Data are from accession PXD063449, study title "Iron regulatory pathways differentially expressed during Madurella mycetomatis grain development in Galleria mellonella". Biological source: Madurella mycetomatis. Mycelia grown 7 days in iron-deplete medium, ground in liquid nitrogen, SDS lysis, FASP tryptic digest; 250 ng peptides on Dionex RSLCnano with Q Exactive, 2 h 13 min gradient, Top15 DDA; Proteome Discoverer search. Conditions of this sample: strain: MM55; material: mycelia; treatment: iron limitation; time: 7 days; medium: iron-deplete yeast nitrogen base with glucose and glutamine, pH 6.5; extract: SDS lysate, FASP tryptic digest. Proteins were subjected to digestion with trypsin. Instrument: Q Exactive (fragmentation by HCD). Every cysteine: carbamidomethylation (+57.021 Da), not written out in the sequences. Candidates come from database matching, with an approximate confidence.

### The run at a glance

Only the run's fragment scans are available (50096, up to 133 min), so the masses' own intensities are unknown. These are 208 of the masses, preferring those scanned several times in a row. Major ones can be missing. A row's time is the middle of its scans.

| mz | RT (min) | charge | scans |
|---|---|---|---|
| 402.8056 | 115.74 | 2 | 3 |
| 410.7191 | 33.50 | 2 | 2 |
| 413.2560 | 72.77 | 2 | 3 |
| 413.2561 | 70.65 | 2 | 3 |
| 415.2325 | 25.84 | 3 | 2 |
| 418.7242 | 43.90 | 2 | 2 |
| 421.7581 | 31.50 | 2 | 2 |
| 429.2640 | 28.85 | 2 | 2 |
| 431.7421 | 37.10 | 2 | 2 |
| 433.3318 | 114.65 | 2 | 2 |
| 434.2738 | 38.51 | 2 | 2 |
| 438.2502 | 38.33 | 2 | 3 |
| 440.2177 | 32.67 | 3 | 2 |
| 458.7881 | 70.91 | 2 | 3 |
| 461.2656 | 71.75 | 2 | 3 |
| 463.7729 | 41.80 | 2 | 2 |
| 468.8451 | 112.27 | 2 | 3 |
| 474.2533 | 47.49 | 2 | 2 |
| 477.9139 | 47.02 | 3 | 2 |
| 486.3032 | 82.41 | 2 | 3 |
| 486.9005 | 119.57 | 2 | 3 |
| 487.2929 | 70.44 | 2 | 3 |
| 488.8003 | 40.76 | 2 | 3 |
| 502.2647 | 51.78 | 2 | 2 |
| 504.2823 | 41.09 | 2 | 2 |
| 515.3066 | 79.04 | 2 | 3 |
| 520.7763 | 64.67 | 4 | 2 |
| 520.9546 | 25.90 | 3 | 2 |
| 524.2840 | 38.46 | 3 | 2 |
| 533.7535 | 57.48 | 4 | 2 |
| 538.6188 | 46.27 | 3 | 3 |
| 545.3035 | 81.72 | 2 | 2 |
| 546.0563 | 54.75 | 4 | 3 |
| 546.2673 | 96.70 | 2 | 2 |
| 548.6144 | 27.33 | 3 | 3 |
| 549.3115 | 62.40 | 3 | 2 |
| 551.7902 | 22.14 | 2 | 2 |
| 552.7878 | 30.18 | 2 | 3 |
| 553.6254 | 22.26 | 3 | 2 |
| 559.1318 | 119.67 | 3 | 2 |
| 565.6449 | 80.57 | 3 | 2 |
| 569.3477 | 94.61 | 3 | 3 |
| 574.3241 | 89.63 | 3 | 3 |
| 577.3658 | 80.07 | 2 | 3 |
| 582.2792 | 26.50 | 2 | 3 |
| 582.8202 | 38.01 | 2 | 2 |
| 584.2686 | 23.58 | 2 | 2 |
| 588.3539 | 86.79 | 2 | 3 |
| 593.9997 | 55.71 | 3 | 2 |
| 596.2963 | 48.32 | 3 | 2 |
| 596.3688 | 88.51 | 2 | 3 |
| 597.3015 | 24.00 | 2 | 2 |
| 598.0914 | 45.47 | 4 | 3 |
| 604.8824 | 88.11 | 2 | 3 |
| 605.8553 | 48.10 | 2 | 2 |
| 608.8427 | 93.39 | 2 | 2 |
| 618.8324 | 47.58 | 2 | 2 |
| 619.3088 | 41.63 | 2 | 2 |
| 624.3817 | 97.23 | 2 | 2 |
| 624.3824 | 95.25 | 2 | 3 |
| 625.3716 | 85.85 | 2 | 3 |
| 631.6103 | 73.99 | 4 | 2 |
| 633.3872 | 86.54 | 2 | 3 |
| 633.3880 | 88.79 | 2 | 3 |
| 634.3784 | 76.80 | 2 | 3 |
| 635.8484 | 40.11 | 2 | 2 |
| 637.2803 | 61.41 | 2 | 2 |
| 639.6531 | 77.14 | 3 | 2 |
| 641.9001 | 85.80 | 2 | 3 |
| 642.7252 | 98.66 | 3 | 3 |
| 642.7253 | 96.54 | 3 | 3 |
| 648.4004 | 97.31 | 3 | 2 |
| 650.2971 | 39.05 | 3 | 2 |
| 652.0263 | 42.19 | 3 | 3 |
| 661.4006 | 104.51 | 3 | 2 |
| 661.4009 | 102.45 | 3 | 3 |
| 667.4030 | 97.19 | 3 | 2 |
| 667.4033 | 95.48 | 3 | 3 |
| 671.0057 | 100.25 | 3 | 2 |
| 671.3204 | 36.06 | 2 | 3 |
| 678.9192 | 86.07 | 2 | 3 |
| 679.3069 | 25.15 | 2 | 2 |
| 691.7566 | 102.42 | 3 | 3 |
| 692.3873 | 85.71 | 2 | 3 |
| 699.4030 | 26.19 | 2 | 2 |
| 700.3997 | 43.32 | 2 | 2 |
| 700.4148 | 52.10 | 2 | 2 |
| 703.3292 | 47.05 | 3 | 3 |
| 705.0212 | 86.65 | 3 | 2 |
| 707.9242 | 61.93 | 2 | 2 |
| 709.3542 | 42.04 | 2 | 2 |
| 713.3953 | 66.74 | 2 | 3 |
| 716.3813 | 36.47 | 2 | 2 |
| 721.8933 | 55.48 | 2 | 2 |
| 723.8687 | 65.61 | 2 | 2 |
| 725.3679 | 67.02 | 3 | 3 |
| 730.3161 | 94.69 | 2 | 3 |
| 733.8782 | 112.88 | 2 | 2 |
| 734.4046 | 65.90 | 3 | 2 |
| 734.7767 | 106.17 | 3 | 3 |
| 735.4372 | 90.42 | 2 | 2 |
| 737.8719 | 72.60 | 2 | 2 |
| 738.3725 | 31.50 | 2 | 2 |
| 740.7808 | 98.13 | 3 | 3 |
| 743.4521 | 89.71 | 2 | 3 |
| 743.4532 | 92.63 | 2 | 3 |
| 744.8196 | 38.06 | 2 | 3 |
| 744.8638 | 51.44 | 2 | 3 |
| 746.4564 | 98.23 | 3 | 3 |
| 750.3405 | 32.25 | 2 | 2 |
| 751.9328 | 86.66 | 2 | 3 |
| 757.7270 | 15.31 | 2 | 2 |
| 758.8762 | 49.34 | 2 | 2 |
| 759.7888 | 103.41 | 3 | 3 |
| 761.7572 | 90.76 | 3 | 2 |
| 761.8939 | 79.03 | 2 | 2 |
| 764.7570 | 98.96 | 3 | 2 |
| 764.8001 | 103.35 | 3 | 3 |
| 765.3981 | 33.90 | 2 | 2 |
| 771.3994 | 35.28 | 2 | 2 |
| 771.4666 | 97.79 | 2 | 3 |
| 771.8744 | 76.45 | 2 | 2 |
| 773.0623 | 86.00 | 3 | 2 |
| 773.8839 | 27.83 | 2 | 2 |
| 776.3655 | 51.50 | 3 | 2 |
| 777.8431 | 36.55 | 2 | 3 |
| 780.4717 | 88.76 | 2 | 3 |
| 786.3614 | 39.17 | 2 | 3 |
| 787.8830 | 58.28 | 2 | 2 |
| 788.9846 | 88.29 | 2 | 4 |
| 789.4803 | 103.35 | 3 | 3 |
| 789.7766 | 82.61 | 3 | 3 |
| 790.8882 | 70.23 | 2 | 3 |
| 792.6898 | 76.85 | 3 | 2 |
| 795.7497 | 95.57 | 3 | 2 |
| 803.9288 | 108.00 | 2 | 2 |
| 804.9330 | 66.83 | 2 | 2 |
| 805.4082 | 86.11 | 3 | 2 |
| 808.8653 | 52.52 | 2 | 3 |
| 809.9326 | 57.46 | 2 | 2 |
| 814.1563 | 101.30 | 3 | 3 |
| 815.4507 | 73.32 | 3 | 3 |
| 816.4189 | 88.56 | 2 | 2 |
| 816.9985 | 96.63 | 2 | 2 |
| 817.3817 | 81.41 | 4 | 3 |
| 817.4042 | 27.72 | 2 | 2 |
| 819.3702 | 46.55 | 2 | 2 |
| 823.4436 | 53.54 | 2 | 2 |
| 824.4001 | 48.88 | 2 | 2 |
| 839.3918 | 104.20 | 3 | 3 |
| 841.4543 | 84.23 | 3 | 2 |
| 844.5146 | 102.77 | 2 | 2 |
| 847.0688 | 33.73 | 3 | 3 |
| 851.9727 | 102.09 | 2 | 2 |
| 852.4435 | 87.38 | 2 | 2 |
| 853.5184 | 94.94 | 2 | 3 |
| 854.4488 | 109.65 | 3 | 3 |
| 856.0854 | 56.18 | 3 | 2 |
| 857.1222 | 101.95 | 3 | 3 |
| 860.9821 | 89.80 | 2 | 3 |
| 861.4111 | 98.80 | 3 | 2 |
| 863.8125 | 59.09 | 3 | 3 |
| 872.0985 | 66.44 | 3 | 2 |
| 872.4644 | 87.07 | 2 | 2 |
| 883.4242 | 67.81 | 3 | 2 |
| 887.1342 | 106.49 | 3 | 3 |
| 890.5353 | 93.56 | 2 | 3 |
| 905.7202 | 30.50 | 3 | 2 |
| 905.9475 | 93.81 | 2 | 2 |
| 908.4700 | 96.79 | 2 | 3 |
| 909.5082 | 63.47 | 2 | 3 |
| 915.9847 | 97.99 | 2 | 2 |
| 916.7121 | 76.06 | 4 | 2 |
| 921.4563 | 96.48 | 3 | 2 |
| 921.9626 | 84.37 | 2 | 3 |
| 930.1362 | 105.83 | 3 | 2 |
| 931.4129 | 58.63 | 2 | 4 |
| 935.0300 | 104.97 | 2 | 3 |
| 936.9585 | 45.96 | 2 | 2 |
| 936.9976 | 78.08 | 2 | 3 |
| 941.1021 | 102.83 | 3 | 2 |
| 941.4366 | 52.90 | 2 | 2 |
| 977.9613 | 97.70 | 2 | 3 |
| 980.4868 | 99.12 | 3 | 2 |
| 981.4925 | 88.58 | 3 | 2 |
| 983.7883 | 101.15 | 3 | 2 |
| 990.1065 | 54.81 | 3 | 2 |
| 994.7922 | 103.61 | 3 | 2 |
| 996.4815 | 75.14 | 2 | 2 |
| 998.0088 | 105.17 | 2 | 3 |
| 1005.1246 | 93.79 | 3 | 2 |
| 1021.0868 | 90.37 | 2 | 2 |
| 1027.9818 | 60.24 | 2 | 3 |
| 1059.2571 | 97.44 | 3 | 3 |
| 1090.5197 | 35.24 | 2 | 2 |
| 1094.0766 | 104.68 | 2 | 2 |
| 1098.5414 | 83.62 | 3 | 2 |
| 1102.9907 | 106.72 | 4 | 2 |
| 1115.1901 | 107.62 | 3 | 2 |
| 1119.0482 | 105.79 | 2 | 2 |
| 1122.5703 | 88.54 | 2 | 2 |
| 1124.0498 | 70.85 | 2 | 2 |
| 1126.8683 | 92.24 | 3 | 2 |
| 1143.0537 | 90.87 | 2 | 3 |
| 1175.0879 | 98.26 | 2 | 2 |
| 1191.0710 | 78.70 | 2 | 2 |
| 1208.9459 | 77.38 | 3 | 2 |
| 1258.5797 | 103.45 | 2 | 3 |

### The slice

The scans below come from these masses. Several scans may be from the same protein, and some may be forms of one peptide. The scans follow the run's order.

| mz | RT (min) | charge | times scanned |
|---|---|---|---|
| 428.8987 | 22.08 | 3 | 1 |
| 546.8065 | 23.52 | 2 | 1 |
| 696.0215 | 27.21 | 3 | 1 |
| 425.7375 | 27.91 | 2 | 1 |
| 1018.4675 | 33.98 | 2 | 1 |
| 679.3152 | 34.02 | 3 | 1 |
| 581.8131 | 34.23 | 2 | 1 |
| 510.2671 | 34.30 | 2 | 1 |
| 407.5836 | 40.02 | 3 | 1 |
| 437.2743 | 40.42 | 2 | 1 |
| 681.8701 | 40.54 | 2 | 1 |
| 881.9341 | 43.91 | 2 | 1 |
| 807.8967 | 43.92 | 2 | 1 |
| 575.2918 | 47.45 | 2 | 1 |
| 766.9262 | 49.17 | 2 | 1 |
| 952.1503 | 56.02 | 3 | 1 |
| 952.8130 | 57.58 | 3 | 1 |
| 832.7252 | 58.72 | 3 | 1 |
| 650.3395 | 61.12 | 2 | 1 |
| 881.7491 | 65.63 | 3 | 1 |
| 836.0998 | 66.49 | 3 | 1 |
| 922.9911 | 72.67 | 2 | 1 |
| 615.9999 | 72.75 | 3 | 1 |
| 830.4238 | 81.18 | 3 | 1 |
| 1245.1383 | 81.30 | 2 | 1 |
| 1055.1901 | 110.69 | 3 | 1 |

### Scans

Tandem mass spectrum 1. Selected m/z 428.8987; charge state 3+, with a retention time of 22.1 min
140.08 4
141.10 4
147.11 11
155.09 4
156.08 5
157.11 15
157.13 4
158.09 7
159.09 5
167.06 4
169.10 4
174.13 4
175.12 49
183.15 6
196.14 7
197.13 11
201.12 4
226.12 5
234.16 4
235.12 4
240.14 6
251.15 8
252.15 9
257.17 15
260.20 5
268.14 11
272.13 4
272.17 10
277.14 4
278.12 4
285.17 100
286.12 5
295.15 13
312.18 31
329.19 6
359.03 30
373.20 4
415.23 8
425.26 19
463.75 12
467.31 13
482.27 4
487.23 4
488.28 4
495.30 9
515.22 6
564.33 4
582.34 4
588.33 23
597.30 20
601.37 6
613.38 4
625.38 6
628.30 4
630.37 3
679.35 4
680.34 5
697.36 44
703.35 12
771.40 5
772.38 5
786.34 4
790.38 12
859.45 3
ID: RQPLSDYIHR (99%)
From: Glutamate dehydrogenase (MMYC01_205744, A0A175W1X3)
Fragment assignments: 157.11 y1-18; 158.09 y1-17; 175.12 y1; 201.12 internal-LS; 226.12 internal-QP; 251.15 internal-IH; 257.17 a2; 268.14 b2-17; 285.17 b2; 295.15 y2-17; 312.18 y2; 425.26 y3; 467.31 a4; 495.30 b4; 564.33 b5-18; 582.34 b5; 588.33 y4; 679.35 b6-18; 680.34 b6-17; 697.36 b6; 703.35 y5; 790.38 y6

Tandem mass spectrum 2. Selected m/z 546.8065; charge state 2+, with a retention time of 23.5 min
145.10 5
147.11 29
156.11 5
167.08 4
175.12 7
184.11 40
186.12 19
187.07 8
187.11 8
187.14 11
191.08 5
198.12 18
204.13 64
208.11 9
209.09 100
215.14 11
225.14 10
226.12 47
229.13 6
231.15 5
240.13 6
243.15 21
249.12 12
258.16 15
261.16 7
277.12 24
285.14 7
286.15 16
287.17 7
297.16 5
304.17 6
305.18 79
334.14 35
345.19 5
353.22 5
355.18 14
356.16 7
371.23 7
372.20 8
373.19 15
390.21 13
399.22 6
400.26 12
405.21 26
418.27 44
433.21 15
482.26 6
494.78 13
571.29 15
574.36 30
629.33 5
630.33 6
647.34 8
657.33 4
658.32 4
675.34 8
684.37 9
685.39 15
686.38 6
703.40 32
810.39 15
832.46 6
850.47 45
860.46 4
ID: NKFEGVLTGK (99%)
From: Glutamate dehydrogenase (MMYC01_205744, A0A175W1X3)
Fragment assignments: 147.11 y1; 186.12 y2-18; 187.07 internal-EG; 187.11 y2-17; 187.14 internal-LT-28; 204.13 y2; 215.14 internal-LT; 225.14 b2-18; 226.12 b2-17; 243.15 b2; 249.12 internal-FE-28; 277.12 internal-FE; 287.17 y3-18; 305.18 y3; 334.14 internal-FEG; 371.23 internal-GVLT; 372.20 b3-18; 373.19 b3-17; 390.21 b3; 399.22 internal-EGVL; 400.26 y4-18; 405.21 internal-KFE; 418.27 y4; 433.21 internal-FEGV; 574.36 y6; 657.33 b6-18; 658.32 b6-17; 675.34 b6; 685.39 y7-18; 686.38 y7-17; 703.40 y7; 832.46 y8-18; 850.47 y8

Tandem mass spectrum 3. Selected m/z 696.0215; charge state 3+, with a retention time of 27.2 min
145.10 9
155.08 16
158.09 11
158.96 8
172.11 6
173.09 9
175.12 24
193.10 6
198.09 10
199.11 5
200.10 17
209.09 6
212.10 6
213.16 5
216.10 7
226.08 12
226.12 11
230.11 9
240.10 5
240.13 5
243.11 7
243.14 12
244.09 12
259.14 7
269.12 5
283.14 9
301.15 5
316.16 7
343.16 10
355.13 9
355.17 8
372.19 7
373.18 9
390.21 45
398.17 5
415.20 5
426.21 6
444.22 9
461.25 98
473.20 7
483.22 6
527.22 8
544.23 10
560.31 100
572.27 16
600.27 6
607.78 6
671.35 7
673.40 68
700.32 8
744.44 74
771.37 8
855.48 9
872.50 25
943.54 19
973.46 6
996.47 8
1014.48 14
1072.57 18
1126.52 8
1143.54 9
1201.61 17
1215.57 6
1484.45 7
ID: ATQNEVNKEEAQALVAGGTR (99%)
From: Glutamate dehydrogenase (MMYC01_205744, A0A175W1X3)
Fragment assignments: 145.10 a2; 155.08 b2-18; 158.09 y1-17; 172.11 internal-AQ-28; 173.09 b2; 175.12 y1; 198.09 internal-GGT-18; 200.10 internal-AQ; 212.10 internal-TQ-18; 213.16 internal-LV; 216.10 internal-GGT; 226.08 internal-NE-18; 230.11 internal-TQ; 243.11 internal-QN; 243.14 internal-NK; 244.09 internal-NE; 259.14 y2-17; 283.14 b3-18; 301.15 b3; 316.16 y3-17; 343.16 internal-NEV; 372.19 internal-NKE; 373.18 y4-17; 390.21 y4; 415.20 b4; 444.22 y5-17; 461.25 y5; 473.20 internal-TQNE; 544.23 b5; 560.31 y6; 572.27 b10^2+; 607.78 b11^2+; 673.40 y7; 744.44 y8; 872.50 y9; 943.54 y10; 996.47 b9-18; 1014.48 b9; 1072.57 y11; 1143.54 b10; 1201.61 y12

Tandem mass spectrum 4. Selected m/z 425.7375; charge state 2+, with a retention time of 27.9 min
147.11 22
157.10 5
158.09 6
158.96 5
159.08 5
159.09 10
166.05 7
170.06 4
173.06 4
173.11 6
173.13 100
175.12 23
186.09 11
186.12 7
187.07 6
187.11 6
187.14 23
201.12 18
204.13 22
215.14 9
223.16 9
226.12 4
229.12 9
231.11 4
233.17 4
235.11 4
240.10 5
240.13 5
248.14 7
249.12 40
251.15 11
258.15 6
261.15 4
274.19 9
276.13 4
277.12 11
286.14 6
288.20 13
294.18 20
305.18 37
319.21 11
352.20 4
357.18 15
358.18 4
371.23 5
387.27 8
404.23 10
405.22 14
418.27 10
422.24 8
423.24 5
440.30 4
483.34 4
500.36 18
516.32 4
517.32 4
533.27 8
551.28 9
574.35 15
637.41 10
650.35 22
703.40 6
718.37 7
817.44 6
Against scan 2, the neutral mass is about 242.14 Da lighter. The peaks in common include scan 2's y1, y2, y3, y4, y6 and y7.
ID: FEGVLTGK (98%)
From: Glutamate dehydrogenase (MMYC01_205744, A0A175W1X3)
Fragment assignments: 147.11 y1; 186.12 y2-18; 187.11 y2-17; 201.12 y4-17^2+; 204.13 y2; 249.12 a2; 277.12 b2; 286.14 internal-EGV; 305.18 y3; 371.23 internal-GVLT; 418.27 y4; 574.35 y6; 703.40 y7

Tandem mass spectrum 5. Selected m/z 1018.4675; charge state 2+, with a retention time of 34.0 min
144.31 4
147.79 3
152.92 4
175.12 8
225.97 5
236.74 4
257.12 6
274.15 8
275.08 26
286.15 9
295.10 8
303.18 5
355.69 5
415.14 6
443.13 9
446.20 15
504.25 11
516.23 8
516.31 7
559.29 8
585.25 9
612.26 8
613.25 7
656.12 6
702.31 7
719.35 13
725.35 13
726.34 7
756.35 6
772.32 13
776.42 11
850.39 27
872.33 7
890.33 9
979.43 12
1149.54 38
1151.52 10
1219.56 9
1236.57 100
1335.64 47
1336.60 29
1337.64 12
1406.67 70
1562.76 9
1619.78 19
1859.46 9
ID: AANCGGVAVSGLEMSQNSQR (99%)
From: Glutamate dehydrogenase (MMYC01_205744, A0A175W1X3)
Fragment assignments: 175.12 y1; 257.12 b3; 275.08 internal-NC; 286.15 y2-17; 303.18 y2; 504.25 y4; 612.26 b7-18; 613.25 b7-17; 702.31 y6-17; 719.35 y6; 850.39 y7; 979.43 y8; 1149.54 y10; 1219.56 y11-17; 1236.57 y11; 1335.64 y12; 1406.67 y13; 1562.76 y15; 1619.78 y16

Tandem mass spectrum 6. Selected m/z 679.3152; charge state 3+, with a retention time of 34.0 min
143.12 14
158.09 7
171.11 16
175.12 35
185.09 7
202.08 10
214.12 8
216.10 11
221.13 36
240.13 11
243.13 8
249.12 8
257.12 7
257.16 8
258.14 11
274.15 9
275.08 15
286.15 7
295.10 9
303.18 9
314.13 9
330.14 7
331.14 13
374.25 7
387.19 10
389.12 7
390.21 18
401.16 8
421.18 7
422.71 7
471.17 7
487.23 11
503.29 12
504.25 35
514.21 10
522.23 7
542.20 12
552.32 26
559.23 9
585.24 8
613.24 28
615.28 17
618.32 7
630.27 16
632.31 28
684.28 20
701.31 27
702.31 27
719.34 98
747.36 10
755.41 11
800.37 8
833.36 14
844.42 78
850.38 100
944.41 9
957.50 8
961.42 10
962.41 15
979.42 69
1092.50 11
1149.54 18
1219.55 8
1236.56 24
Same neutral mass as scan 5, in a different charge state and at about the same time. The peaks in common include that scan's y1, y2, y4, y6, y7, y8, y10 and y11.
ID: AANCGGVAVSGLEMSQNSQR (99%)
From: Glutamate dehydrogenase (MMYC01_205744, A0A175W1X3)
Fragment assignments: 143.12 internal-VA-28; 158.09 y1-17; 171.11 internal-VA; 175.12 y1; 202.08 internal-NS; 214.12 internal-GGV; 216.10 internal-SQ; 240.13 internal-AVS-18; 243.13 internal-LE; 257.12 b3; 258.14 internal-AVS; 275.08 internal-NC; 286.15 y2-17; 303.18 y2; 330.14 internal-SQN; 387.19 internal-SGLE; 389.12 internal-NCGG; 390.21 y3; 487.23 y4-17; 504.25 y4; 613.24 b7-17; 615.28 y5-17; 630.27 b7; 632.31 y5; 684.28 b8-17; 701.31 b8; 702.31 y6-17; 719.34 y6; 800.37 b9; 833.36 y7-17; 850.38 y7; 944.41 b11; 961.42 y8-18; 962.41 y8-17; 979.42 y8; 1092.50 y9; 1149.54 y10; 1219.55 y11-17; 1236.56 y11

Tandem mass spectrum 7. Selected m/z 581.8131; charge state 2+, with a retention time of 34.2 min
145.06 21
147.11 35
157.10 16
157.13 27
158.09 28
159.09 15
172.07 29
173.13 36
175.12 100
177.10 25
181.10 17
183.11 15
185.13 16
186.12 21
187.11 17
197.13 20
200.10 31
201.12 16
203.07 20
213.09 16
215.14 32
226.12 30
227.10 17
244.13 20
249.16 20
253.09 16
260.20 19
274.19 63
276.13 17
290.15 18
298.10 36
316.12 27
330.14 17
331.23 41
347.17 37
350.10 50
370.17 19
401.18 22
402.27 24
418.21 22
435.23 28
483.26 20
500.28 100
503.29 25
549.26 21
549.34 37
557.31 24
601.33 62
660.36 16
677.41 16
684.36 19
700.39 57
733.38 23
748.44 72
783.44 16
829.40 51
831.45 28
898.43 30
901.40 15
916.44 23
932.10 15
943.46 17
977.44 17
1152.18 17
ID: GSGNVAQFAALK (99%)
From: Glutamate dehydrogenase (MMYC01_205744, A0A175W1X3)
Fragment assignments: 145.06 b2; 147.11 y1; 260.20 y2; 331.23 y3; 402.27 y4; 549.34 y5; 748.44 y7

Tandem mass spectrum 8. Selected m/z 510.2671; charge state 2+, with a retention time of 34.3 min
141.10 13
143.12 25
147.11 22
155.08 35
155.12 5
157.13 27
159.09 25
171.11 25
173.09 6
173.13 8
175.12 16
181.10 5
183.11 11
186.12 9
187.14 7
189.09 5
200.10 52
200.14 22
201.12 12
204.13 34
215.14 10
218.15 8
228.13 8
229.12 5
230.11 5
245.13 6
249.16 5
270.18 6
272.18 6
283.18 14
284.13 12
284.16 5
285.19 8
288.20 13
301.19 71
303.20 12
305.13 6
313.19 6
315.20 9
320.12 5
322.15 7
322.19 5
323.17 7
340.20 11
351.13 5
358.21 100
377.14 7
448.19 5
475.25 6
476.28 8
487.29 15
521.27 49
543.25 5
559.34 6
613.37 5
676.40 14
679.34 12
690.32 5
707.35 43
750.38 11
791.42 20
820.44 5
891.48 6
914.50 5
ID: GAAIWYGPGK (99%)
From: Glutamate dehydrogenase (MMYC01_205744, A0A175W1X3)
Fragment assignments: 147.11 y1; 155.08 internal-GP; 159.09 immonium W; 186.12 y2-18; 200.10 b3; 204.13 y2; 283.18 y3-18; 285.19 a4; 301.19 y3; 313.19 b4; 340.20 y4-18; 358.21 y4; 521.27 y5; 690.32 y6-17; 707.35 y6; 820.44 y7

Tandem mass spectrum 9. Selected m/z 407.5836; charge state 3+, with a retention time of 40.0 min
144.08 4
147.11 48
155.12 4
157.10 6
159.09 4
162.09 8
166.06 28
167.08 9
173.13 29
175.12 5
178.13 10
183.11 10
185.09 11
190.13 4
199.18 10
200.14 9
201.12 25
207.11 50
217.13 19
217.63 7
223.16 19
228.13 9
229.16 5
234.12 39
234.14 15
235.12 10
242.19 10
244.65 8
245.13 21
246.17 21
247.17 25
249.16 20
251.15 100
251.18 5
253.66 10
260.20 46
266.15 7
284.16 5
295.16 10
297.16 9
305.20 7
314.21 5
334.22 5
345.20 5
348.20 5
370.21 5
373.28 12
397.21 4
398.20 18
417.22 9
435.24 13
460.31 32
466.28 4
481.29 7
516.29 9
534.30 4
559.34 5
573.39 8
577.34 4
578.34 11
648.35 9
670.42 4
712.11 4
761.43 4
ID: LHPSVNLSILK (99%)
From: Glutamate dehydrogenase (MMYC01_205744, A0A175W1X3)
Fragment assignments: 147.11 y1; 223.16 a2; 242.19 y2-18; 251.15 b2; 260.20 y2; 314.21 internal-LSI; 348.20 b3; 373.28 y3; 398.20 internal-PSVN; 417.22 b4-18; 435.24 b4; 460.31 y4; 516.29 b5-18; 534.30 b5; 573.39 y5; 648.35 b6; 670.42 y6-17; 761.43 b7

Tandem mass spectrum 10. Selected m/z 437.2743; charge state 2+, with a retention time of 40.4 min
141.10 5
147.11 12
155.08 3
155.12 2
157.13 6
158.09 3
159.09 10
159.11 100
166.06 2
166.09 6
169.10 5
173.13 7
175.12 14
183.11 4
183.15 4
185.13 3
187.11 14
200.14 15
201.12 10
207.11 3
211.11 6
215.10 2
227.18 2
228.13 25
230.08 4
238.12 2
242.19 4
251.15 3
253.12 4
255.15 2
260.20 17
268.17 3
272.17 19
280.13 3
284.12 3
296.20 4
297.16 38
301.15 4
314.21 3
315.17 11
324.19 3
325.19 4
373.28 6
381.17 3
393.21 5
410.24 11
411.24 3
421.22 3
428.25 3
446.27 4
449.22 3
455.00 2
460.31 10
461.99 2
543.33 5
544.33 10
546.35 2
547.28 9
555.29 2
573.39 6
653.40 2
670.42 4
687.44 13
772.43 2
Relative to scan 9, the neutral mass is about 347.19 Da lighter. The peaks in common include that scan's y1, y2, y3, y4 and y5. Moved by the same mass: scan 9's b5 to 187.11 (b2 here), b6 to 301.15 (b3 here).
ID: SVNLSILK (99%)
From: Glutamate dehydrogenase (MMYC01_205744, A0A175W1X3)
Fragment assignments: 147.11 y1; 159.11 a2; 169.10 b2-18; 187.11 b2; 242.19 y2-18; 260.20 y2; 284.12 b3-17; 296.20 internal-LSI-18; 297.16 internal-NLS-18; 301.15 b3; 314.21 internal-LSI; 315.17 internal-NLS; 373.28 y3; 428.25 internal-NLSI; 460.31 y4; 573.39 y5; 670.42 y6-17; 687.44 y6

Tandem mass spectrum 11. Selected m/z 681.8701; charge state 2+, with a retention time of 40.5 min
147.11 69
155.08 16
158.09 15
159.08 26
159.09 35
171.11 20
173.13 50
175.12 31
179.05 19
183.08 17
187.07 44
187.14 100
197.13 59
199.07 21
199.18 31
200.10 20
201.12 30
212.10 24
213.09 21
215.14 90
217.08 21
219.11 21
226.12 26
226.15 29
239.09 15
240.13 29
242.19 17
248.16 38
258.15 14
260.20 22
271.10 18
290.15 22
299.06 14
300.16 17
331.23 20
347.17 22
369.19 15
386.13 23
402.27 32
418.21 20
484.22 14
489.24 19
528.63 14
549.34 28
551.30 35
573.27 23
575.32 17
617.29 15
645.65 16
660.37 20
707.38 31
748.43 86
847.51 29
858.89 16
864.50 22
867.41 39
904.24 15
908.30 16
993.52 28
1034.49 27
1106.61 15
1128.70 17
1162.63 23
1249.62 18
Relative to scan 7, this peptide measures about 200.11 Da heavier. Shared peaks include that scan's y1, y2, y3, y4, y5 and y7.
ID: ISGSGNVAQFAALK (99%)
From: Glutamate dehydrogenase (MMYC01_205744, A0A175W1X3)
Fragment assignments: 147.11 y1; 173.13 a2; 201.12 b2; 240.13 b3-18; 242.19 y2-18; 258.15 b3; 260.20 y2; 290.15 internal-FAA; 331.23 y3; 347.17 internal-AQF; 402.27 y4; 418.21 internal-AQFA; 549.34 y5; 660.37 y6-17; 748.43 y7; 847.51 y8; 1162.63 y12

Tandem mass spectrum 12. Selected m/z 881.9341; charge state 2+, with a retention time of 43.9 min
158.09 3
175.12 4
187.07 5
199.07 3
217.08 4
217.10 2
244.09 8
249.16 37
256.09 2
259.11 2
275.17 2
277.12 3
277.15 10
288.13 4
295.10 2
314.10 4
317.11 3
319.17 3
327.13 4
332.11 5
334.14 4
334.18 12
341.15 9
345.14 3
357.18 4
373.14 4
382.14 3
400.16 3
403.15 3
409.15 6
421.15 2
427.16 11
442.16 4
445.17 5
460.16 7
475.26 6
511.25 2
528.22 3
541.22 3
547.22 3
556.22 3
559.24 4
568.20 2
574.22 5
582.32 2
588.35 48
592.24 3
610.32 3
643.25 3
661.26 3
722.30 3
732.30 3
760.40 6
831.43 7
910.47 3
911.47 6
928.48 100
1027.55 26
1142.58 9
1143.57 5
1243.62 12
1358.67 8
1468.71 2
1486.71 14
ID: YIGADTDVPAGDIGVSGR (99%)
From: Glutamate dehydrogenase (MMYC01_205744, A0A175W1X3)
Fragment assignments: 158.09 y1-17; 175.12 y1; 187.07 internal-AD; 199.07 internal-DT-18; 217.08 internal-DT; 244.09 internal-GAD; 249.16 a2; 277.15 b2; 314.10 internal-DTD-18; 319.17 y3; 332.11 internal-DTD; 334.18 b3; 341.15 internal-PAGD; 345.14 internal-GADT; 357.18 internal-IGAD; 475.26 y5; 511.25 internal-PAGDIG; 588.35 y6; 760.40 y8; 831.43 y9; 910.47 y10-18; 911.47 y10-17; 928.48 y10; 1027.55 y11; 1142.58 y12; 1243.62 y13; 1358.67 y14; 1468.71 y16-18; 1486.71 y16

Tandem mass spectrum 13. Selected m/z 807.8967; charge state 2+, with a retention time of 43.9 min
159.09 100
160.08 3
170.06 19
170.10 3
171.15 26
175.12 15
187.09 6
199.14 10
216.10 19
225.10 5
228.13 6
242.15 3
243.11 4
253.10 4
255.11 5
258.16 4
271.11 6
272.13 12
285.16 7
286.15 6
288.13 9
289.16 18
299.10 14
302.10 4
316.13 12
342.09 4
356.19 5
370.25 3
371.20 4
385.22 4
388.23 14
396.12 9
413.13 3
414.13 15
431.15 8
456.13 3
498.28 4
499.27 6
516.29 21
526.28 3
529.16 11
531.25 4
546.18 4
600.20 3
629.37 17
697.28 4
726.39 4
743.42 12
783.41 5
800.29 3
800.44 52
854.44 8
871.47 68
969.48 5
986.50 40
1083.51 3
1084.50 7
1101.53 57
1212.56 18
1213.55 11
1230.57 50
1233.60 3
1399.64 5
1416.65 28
ID: VVWEDDAGNLQVNR (99%)
From: Glutamate dehydrogenase (MMYC01_205744, A0A175W1X3)
Fragment assignments: 159.09 immonium W; 171.15 a2; 175.12 y1; 199.14 b2; 228.13 internal-NL; 242.15 internal-LQ; 243.11 internal-AGN; 258.16 internal-VW-28; 272.13 y2-17; 285.16 internal-GNL; 286.15 internal-VW; 288.13 internal-WE-28; 289.16 y2; 302.10 internal-DDA; 316.13 internal-WE; 356.19 internal-NLQ; 371.20 y3-17; 385.22 b3; 388.23 y3; 431.15 internal-WED; 498.28 y4-18; 516.29 y4; 546.18 internal-WEDD; 629.37 y5; 726.39 y6-17; 743.42 y6; 783.41 y7-17; 800.44 y7; 854.44 y8-17; 871.47 y8; 969.48 y9-17; 986.50 y9; 1083.51 y10-18; 1084.50 y10-17; 1101.53 y10; 1212.56 y11-18; 1213.55 y11-17; 1230.57 y11; 1416.65 y12

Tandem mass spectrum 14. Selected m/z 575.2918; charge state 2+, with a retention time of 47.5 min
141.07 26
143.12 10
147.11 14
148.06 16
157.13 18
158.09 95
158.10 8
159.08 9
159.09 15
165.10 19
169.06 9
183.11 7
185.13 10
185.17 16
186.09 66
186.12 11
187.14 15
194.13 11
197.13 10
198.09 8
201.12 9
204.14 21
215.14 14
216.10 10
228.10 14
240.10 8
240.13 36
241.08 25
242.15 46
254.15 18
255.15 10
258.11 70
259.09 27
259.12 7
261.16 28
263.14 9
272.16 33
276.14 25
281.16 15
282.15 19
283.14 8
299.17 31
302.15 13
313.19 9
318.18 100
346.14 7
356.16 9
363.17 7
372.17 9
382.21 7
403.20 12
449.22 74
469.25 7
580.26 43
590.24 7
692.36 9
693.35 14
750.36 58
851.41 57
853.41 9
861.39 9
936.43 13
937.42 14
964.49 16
ID: NALTGLMMGGGK (99%)
From: Glutamate dehydrogenase (MMYC01_205744, A0A175W1X3)
Fragment assignments: 141.07 internal-TG-18; 147.11 y1; 157.13 internal-AL-28; 158.09 a2; 159.08 internal-TG; 169.06 b2-17; 185.13 internal-AL; 186.09 b2; 186.12 y2-18; 187.14 internal-LT-28; 197.13 internal-LT-18; 204.14 y2; 215.14 internal-LT; 254.15 internal-LTG-18; 261.16 y3; 272.16 internal-LTG; 281.16 b3-18; 282.15 b3-17; 299.17 b3; 302.15 internal-GLM; 318.18 y4; 382.21 b4-18; 403.20 internal-TGLM; 449.22 y5; 580.26 y6; 693.35 y7; 750.36 y8; 851.41 y9; 964.49 y10

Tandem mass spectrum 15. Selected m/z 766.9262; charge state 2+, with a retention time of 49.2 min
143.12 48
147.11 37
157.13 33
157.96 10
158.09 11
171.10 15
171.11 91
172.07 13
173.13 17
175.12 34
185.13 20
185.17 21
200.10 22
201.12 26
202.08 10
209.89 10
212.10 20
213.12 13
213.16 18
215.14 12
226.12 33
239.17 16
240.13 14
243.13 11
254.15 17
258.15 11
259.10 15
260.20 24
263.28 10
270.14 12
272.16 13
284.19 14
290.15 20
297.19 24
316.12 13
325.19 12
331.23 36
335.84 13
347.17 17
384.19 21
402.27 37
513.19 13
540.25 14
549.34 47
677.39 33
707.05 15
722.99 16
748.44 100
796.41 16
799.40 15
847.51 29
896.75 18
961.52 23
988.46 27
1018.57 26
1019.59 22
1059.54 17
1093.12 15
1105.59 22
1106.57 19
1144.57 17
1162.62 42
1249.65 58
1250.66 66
Against scan 11, the neutral mass is about 170.11 Da heavier. Recurring here: that scan's y1, y2, y3, y4, y5, y7, y8 and y12.
ID: VAISGSGNVAQFAALK (99%)
From: Glutamate dehydrogenase (MMYC01_205744, A0A175W1X3)
Fragment assignments: 143.12 a2; 147.11 y1; 157.13 internal-AI-28; 171.11 b2; 172.07 internal-GN; 173.13 internal-IS-28; 185.13 internal-AI; 200.10 internal-AQ; 201.12 internal-IS; 240.13 internal-ISG-18; 254.15 internal-AIS-18; 258.15 internal-ISG; 259.10 internal-SGN; 260.20 y2; 272.16 internal-AIS; 284.19 b3; 290.15 internal-FAA; 316.12 internal-GSGN; 331.23 y3; 347.17 internal-AQF; 402.27 y4; 549.34 y5; 677.39 y6; 748.44 y7; 847.51 y8; 1018.57 y10; 1105.59 y11; 1162.62 y12; 1249.65 y13; 1250.66 y13 M+1

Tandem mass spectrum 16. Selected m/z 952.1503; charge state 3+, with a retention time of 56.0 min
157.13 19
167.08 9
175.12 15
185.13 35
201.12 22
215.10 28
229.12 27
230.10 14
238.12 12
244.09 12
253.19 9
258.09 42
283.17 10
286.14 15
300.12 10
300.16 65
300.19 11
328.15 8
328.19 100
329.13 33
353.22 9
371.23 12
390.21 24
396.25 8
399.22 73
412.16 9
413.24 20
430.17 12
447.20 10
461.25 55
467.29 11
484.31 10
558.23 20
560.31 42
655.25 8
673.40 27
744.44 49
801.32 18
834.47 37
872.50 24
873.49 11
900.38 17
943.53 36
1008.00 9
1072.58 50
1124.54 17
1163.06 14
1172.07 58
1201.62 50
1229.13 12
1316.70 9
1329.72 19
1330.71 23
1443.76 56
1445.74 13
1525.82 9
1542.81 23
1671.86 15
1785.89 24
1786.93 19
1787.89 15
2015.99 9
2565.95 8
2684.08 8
Relative to scan 3, the neutral mass is about 768.39 Da heavier. Shared peaks include that scan's y5, y6, y7, y8, y9, y10, y11 and y12.
ID: VDIALPCATQNEVNKEEAQALVAGGTR (99%)
From: Glutamate dehydrogenase (MMYC01_205744, A0A175W1X3)
Fragment assignments: 157.13 internal-IA-28; 175.12 y1; 185.13 internal-IA; 201.12 internal-DI-28; 215.10 b2; 229.12 internal-DI; 230.10 internal-PC-28; 244.09 internal-NE; 258.09 internal-PC; 300.16 internal-DIA; 300.19 a3; 328.19 b3; 329.13 internal-PCA; 371.23 a4; 390.21 y4; 399.22 b4; 413.24 internal-DIAL; 430.17 internal-PCAT; 461.25 y5; 558.23 internal-PCATQ; 560.31 y6; 673.40 y7; 744.44 y8; 872.50 y9; 943.53 y10; 1008.00 y19^2+; 1072.58 y11; 1163.06 y22-18^2+; 1172.07 y22^2+; 1201.62 y12; 1329.72 y13; 1330.71 y13 M+1; 1443.76 y14; 1542.81 y15; 1671.86 y16; 1785.89 y17

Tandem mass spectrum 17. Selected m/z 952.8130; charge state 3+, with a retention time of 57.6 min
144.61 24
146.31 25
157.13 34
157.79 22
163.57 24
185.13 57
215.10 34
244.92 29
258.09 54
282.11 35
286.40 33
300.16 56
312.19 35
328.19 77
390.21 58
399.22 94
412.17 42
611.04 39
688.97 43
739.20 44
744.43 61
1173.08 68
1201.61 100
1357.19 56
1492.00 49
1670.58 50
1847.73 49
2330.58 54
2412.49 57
ID: VDIALPCATQN[Deamidated]EVNKEEAQALVAGGTR at M+1 (30%); VDIALPCATQNEVN[Deamidated]KEEAQALVAGGTR at M+1 (20%); VDIALPCATQ[Deamidated]NEVNKEEAQALVAGGTR at M+1 (5%)
From: Glutamate dehydrogenase (MMYC01_205744, A0A175W1X3), if the peptide is right
Fragment assignments under the best match: 215.10 b2; 300.16 internal-DIA; 328.19 b3; 390.21 y4; 399.22 b4; 744.43 y8; 1201.61 y12

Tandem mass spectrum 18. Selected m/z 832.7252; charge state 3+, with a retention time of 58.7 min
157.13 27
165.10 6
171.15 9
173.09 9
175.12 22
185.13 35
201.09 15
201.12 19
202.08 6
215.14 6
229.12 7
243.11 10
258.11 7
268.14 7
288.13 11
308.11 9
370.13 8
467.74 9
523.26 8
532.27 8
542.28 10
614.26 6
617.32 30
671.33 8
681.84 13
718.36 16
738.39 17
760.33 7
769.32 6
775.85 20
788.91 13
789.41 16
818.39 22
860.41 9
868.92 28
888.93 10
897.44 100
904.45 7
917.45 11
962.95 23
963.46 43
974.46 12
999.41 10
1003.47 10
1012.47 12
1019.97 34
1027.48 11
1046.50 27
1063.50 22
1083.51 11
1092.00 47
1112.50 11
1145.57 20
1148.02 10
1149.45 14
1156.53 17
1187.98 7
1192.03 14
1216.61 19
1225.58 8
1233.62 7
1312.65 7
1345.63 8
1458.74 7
ID: IAEGSNMGCTLEAVEVFENNRR (99%)
From: Glutamate dehydrogenase (MMYC01_205744, A0A175W1X3)
Fragment assignments: 157.13 a2; 173.09 internal-AE-28; 175.12 y1; 185.13 b2; 201.09 internal-AE; 201.12 internal-VE-28; 202.08 internal-SN; 215.14 internal-TL; 229.12 internal-VE; 258.11 internal-AEG; 467.74 y7^2+; 523.26 y8-18^2+; 532.27 y8^2+; 542.28 y4-17; 617.32 y10^2+; 671.33 y5-17; 681.84 y11^2+; 738.39 y12^2+; 760.33 b8; 788.91 y13^2+; 789.41 y13^2+ M+1; 818.39 y6-17; 860.41 y14-17^2+; 868.92 y14^2+; 888.93 y15-17^2+; 897.44 y15^2+; 917.45 y7-17; 962.95 y16^2+; 963.46 y16^2+ M+1; 1019.97 y17^2+; 1046.50 y8-17; 1063.50 y18^2+; 1083.51 y19-17^2+; 1092.00 y19^2+; 1145.57 y9-17; 1148.02 y20-17^2+; 1156.53 y20^2+; 1192.03 y21^2+; 1216.61 y10-17; 1233.62 y10; 1345.63 y11-17; 1458.74 y12-17

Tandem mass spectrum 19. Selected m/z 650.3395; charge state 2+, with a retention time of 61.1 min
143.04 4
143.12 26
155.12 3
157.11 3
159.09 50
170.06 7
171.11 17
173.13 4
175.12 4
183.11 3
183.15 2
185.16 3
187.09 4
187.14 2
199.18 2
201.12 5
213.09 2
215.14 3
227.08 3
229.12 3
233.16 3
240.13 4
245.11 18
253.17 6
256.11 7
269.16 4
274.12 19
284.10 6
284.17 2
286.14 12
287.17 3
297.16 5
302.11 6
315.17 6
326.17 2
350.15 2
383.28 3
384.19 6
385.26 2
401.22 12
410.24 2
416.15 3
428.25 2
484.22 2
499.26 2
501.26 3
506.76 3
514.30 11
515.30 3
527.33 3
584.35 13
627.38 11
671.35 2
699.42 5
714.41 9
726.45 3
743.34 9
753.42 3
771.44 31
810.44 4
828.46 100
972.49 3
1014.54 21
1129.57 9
ID: GLDWGGSLIRPE (99%)
From: Glutamate dehydrogenase (MMYC01_205744, A0A175W1X3)
Fragment assignments: 143.12 a2; 159.09 immonium W; 171.11 b2; 173.13 internal-SL-28; 183.11 internal-SL-18; 201.12 internal-SL; 229.12 internal-LD; 245.11 y2; 274.12 internal-DW-28; 286.14 b3; 302.11 internal-DW; 315.17 internal-GGSL; 383.28 internal-LIR; 384.19 y3-17; 401.22 y3; 416.15 internal-DWGG; 499.26 y9-17^2+; 514.30 y4; 627.38 y5; 714.41 y6; 753.42 y7-18; 771.44 y7; 810.44 y8-18; 828.46 y8; 1014.54 y9; 1129.57 y10

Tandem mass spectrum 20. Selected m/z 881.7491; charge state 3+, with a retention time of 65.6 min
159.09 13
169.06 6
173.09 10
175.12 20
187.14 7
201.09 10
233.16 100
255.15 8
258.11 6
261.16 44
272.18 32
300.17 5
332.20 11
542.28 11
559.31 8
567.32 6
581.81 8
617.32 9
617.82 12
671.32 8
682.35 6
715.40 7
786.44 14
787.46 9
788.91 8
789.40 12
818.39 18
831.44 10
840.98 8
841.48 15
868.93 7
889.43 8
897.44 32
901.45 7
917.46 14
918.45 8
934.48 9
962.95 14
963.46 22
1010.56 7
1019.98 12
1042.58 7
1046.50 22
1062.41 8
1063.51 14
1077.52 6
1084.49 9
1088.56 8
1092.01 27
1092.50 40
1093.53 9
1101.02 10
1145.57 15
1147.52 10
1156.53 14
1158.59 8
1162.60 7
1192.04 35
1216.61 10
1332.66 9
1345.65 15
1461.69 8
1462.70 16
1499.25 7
Compared with scan 18, this peptide measures about 147.07 Da heavier. The peaks in common include scan 18's y14^2+, y15^2+, y16^2+, y17^2+, y18^2+, y19^2+, y20^2+ and y21^2+. Moved by the same mass: that scan's b2 to 332.20 (b3 here).
ID: FIAEGSNMGCTLEAVEVFENNRR (99%)
From: Glutamate dehydrogenase (MMYC01_205744, A0A175W1X3)
Fragment assignments: 173.09 internal-AE-28; 175.12 y1; 201.09 internal-AE; 233.16 a2; 258.11 internal-AEG; 261.16 b2; 332.20 b3; 542.28 y4-17; 559.31 y4; 581.81 y9^2+; 617.32 y10^2+; 617.82 y10^2+ M+1; 671.32 y5-17; 788.91 y13^2+; 789.40 y13^2+ M+1; 818.39 y6-17; 868.93 y14^2+; 897.44 y15^2+; 917.46 y7-17; 934.48 y7; 962.95 y16^2+; 1019.98 y17^2+; 1046.50 y8-17; 1063.51 y18^2+; 1092.01 y19^2+; 1092.50 y19^2+ M+1; 1145.57 y9-17; 1147.52 y20-18^2+; 1156.53 y20^2+; 1162.60 y9; 1192.04 y21^2+; 1216.61 y10-17; 1345.65 y11-17

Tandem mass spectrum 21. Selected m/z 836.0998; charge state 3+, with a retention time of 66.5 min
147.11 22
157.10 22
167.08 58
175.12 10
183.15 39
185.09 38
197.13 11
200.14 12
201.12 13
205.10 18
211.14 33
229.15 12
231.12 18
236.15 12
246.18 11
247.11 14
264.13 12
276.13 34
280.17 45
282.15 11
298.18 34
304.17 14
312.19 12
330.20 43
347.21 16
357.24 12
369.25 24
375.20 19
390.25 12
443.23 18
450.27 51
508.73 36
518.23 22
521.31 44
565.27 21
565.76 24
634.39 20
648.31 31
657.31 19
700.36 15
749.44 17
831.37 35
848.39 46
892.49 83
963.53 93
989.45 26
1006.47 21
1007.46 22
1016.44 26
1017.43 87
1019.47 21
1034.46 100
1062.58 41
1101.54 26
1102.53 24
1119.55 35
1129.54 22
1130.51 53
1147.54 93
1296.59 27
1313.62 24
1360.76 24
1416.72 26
ID: QYVDRADGELPSLVAGSNIAGFVK (99%)
From: Glutamate dehydrogenase (MMYC01_205744, A0A175W1X3)
Fragment assignments: 147.11 y1; 157.10 internal-PS-28; 167.08 internal-PS-18; 183.15 internal-LP-28; 185.09 internal-PS; 197.13 y3^2+; 201.12 internal-SL; 205.10 internal-GF; 211.14 internal-LP; 229.15 y2-17; 246.18 y2; 264.13 a2; 276.13 internal-AGF; 280.17 internal-LPS-18; 298.18 internal-LPS; 304.17 internal-GFV; 375.20 internal-AGFV; 450.27 y4; 508.73 b9-18^2+; 521.31 y5; 565.27 b10-18^2+; 565.76 b10-17^2+; 634.39 y6; 657.31 b12-18^2+; 831.37 b7-17; 848.39 b7; 892.49 y9; 963.53 y10; 1016.44 b9-18; 1017.43 b9-17; 1034.46 b9; 1062.58 y11; 1119.55 a10; 1129.54 b10-18; 1130.51 b10-17; 1147.54 b10; 1313.62 b12-18

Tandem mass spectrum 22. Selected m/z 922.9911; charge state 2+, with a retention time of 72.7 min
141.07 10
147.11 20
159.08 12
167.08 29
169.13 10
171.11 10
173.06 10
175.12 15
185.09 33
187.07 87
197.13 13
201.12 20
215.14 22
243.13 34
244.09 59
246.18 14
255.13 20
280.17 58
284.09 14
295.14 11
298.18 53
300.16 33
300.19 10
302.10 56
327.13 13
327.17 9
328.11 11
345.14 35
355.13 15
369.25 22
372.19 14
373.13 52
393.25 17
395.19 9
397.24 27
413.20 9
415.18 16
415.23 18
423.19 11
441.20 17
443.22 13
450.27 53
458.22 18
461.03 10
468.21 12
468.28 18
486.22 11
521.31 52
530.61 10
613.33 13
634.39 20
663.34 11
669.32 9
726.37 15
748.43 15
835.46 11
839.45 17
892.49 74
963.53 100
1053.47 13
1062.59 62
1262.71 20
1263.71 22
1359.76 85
Against scan 21, the neutral mass is about 661.31 Da lighter. The peaks in common include that scan's y1, y2, y4, y5, y6, y9, y10 and y11.
ID: ADGELPSLVAGSNIAGFVK (99%)
From: Glutamate dehydrogenase (MMYC01_205744, A0A175W1X3)
Fragment assignments: 147.11 y1; 159.08 a2; 167.08 internal-PS-18; 171.11 internal-VA; 173.06 internal-DG; 185.09 internal-PS; 187.07 b2; 201.12 internal-SL; 215.14 internal-EL-28; 243.13 internal-EL; 244.09 b3; 246.18 y2; 280.17 internal-LPS-18; 284.09 internal-DGE-18; 298.18 internal-LPS; 300.16 internal-GEL; 302.10 internal-DGE; 345.14 a4; 355.13 b4-18; 373.13 b4; 393.25 y3; 397.24 internal-PSLV; 415.18 internal-DGEL; 450.27 y4; 458.22 a5; 468.21 b5-18; 486.22 b5; 521.31 y5; 634.39 y6; 748.43 y7; 835.46 y8; 892.49 y9; 963.53 y10; 1062.59 y11; 1262.71 y13; 1263.71 y13 M+1; 1359.76 y14

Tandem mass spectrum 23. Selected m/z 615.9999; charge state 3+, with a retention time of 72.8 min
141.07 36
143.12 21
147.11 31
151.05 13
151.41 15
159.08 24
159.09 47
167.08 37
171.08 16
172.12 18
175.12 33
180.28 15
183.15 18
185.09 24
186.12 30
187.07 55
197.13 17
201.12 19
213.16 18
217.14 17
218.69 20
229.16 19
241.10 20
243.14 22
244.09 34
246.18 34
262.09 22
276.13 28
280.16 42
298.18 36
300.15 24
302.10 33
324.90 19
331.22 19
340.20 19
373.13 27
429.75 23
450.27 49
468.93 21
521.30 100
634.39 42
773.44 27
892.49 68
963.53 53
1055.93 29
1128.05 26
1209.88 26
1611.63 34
ID: ADGELPSLVAGSNIAGFVK at M+1 (99%)
From: Glutamate dehydrogenase (MMYC01_205744, A0A175W1X3)
Fragment assignments: 147.11 y1; 159.08 a2; 187.07 b2; 197.13 y3^2+; 229.16 y2-17; 244.09 b3; 246.18 y2; 276.13 internal-AGF; 280.16 internal-LPS-18; 298.18 internal-LPS; 300.15 internal-GEL; 302.10 internal-DGE; 373.13 b4; 450.27 y4; 521.30 y5; 634.39 y6; 892.49 y9; 963.53 y10

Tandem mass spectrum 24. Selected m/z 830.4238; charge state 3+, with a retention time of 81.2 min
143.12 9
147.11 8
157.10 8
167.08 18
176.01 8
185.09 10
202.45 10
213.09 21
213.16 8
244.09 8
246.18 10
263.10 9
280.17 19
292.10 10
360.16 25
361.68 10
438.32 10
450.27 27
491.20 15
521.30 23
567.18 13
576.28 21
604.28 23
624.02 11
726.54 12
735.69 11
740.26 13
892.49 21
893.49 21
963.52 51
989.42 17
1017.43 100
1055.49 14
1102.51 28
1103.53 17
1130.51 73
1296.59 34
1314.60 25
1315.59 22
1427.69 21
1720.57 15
Relative to scan 21, the neutral mass is about 17.03 Da lighter. The peaks in common include that scan's y1, y2, y4, y5, y9 and y10. Moved by the same mass: that scan's b9 to 1017.43, b10 to 1130.51.
ID: [Gln->pyro-Glu]-QYVDRADGELPSLVAGSNIAGFVK (90%)
From: Glutamate dehydrogenase (MMYC01_205744, A0A175W1X3)
Fragment assignments: 147.11 y1; 157.10 internal-PS-28; 167.08 internal-PS-18; 185.09 internal-PS; 213.16 internal-LV; 244.09 internal-ADG; 246.18 y2; 450.27 y4; 521.30 y5; 892.49 y9; 963.52 y10; 1017.43 b9; 1102.51 a10; 1130.51 b10; 1296.59 b12-18; 1314.60 b12; 1427.69 b13

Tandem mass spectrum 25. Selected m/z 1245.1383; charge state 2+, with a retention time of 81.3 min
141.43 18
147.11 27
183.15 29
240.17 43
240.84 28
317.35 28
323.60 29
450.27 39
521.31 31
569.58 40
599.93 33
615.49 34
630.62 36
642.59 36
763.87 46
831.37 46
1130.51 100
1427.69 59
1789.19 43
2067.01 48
The same neutral mass as scan 24, at another charge and at about the same time. Shared peaks include scan 24's b10, b13, y1, y4 and y5.
ID: [Gln->pyro-Glu]-QYVDRADGELPSLVAGSNIAGFVK (90%)
From: Glutamate dehydrogenase (MMYC01_205744, A0A175W1X3)
Fragment assignments: 147.11 y1; 450.27 y4; 521.31 y5; 763.87 b14^2+; 831.37 b7; 1130.51 b10; 1427.69 b13

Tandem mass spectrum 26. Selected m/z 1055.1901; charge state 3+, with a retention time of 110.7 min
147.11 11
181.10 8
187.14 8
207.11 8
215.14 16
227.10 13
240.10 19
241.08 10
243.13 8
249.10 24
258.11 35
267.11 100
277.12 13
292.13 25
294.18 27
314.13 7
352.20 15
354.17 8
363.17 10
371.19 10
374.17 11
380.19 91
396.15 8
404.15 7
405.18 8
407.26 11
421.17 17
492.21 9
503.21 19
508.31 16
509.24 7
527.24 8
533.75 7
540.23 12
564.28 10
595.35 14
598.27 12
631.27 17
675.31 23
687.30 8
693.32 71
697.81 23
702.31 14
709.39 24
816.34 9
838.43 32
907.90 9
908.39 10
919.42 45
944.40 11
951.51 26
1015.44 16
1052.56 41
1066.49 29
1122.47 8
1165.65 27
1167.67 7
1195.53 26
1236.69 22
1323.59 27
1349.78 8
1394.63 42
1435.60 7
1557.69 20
ID: [Acetyl]-SHLPSEPEFEQAYQELALTLENSTLFK (99%)
From: Glutamate dehydrogenase (MMYC01_205744, A0A175W1X3)
Fragment assignments: 147.11 y1; 187.14 internal-LT-28; 215.14 internal-LT; 227.10 internal-EP; 240.10 internal-EQ-18; 243.13 internal-EL; 249.10 b2-18; 258.11 internal-EQ; 267.11 b2; 277.12 internal-EF; 292.13 internal-YQ; 294.18 y2; 314.13 internal-PSE; 352.20 a3; 363.17 internal-QAY; 371.19 internal-QEL; 374.17 internal-PEF; 380.19 b3; 407.26 y3; 421.17 internal-YQE; 492.21 internal-EQAY; 503.21 internal-EPEF; 508.31 y4; 533.75 b9^2+; 540.23 internal-PSEPE; 564.28 b5; 595.35 y5; 598.27 b10^2+; 631.27 internal-PEFEQ; 675.31 b6-18; 687.30 internal-PSEPEF; 693.32 b6; 697.81 b12^2+; 702.31 internal-PEFEQA; 709.39 y6; 838.43 y7; 907.90 b15^2+; 919.42 b8; 951.51 y8; 1052.56 y9; 1066.49 b9; 1165.65 y10; 1195.53 b10; 1236.69 y11; 1323.59 b11; 1394.63 b12; 1557.69 b13

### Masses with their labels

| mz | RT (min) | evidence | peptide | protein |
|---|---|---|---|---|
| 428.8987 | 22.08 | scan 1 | RQPLSDYIHR | Glutamate dehydrogenase (A0A175W1X3) |
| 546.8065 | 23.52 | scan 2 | NKFEGVLTGK | Glutamate dehydrogenase (A0A175W1X3) |
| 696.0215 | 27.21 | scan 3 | ATQNEVNKEEAQALVAGGTR | Glutamate dehydrogenase (A0A175W1X3) |
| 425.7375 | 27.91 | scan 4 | FEGVLTGK | Glutamate dehydrogenase (A0A175W1X3) |
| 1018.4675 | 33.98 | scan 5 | AANCGGVAVSGLEMSQNSQR | Glutamate dehydrogenase (A0A175W1X3) |
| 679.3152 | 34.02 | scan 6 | AANCGGVAVSGLEMSQNSQR | Glutamate dehydrogenase (A0A175W1X3) |
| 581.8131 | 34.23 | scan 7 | GSGNVAQFAALK | Glutamate dehydrogenase (A0A175W1X3) |
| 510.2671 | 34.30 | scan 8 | GAAIWYGPGK | Glutamate dehydrogenase (A0A175W1X3) |
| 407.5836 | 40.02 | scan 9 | LHPSVNLSILK | Glutamate dehydrogenase (A0A175W1X3) |
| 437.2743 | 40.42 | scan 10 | SVNLSILK | Glutamate dehydrogenase (A0A175W1X3) |
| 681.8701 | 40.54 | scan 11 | ISGSGNVAQFAALK | Glutamate dehydrogenase (A0A175W1X3) |
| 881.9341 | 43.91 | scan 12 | YIGADTDVPAGDIGVSGR | Glutamate dehydrogenase (A0A175W1X3) |
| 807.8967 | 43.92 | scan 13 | VVWEDDAGNLQVNR | Glutamate dehydrogenase (A0A175W1X3) |
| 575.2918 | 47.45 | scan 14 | NALTGLMMGGGK | Glutamate dehydrogenase (A0A175W1X3) |
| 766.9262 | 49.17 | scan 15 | VAISGSGNVAQFAALK | Glutamate dehydrogenase (A0A175W1X3) |
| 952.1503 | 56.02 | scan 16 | VDIALPCATQNEVNKEEAQALVAGGTR | Glutamate dehydrogenase (A0A175W1X3) |
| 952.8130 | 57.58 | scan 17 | VDIALPCATQN[Deamidated]EVNKEEAQALVAGGTR at M+1 (only a guess) | Glutamate dehydrogenase (A0A175W1X3), if the peptide is right |
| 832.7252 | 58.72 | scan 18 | IAEGSNMGCTLEAVEVFENNRR | Glutamate dehydrogenase (A0A175W1X3) |
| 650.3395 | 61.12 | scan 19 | GLDWGGSLIRPE | Glutamate dehydrogenase (A0A175W1X3) |
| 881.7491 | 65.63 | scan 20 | FIAEGSNMGCTLEAVEVFENNRR | Glutamate dehydrogenase (A0A175W1X3) |
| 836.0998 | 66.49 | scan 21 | QYVDRADGELPSLVAGSNIAGFVK | Glutamate dehydrogenase (A0A175W1X3) |
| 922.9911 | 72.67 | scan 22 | ADGELPSLVAGSNIAGFVK | Glutamate dehydrogenase (A0A175W1X3) |
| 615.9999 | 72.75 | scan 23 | ADGELPSLVAGSNIAGFVK at M+1 | Glutamate dehydrogenase (A0A175W1X3) |
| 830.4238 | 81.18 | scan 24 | [Gln->pyro-Glu]-QYVDRADGELPSLVAGSNIAGFVK | Glutamate dehydrogenase (A0A175W1X3) |
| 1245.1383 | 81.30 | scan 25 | [Gln->pyro-Glu]-QYVDRADGELPSLVAGSNIAGFVK | Glutamate dehydrogenase (A0A175W1X3) |
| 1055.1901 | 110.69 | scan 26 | [Acetyl]-SHLPSEPEFEQAYQELALTLENSTLFK | Glutamate dehydrogenase (A0A175W1X3) |

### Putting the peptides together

- Scans 1, 2, 3, 4, 5, 6, 7, 8, 9, 10, 11, 12, 13, 14, 15, 16, 18, 19, 20, 21, 22, 23, 24, 25 and 26: 21 peptides of Glutamate dehydrogenase (MMYC01_205744, A0A175W1X3). These scans cover residues 2-28, 51-64, 83-93, 103-114, 143-160, 174-195, 222-237, 278-287, 305-354, 358-387 and 416-439 of its 454 residues. Scan 17 may belong here too.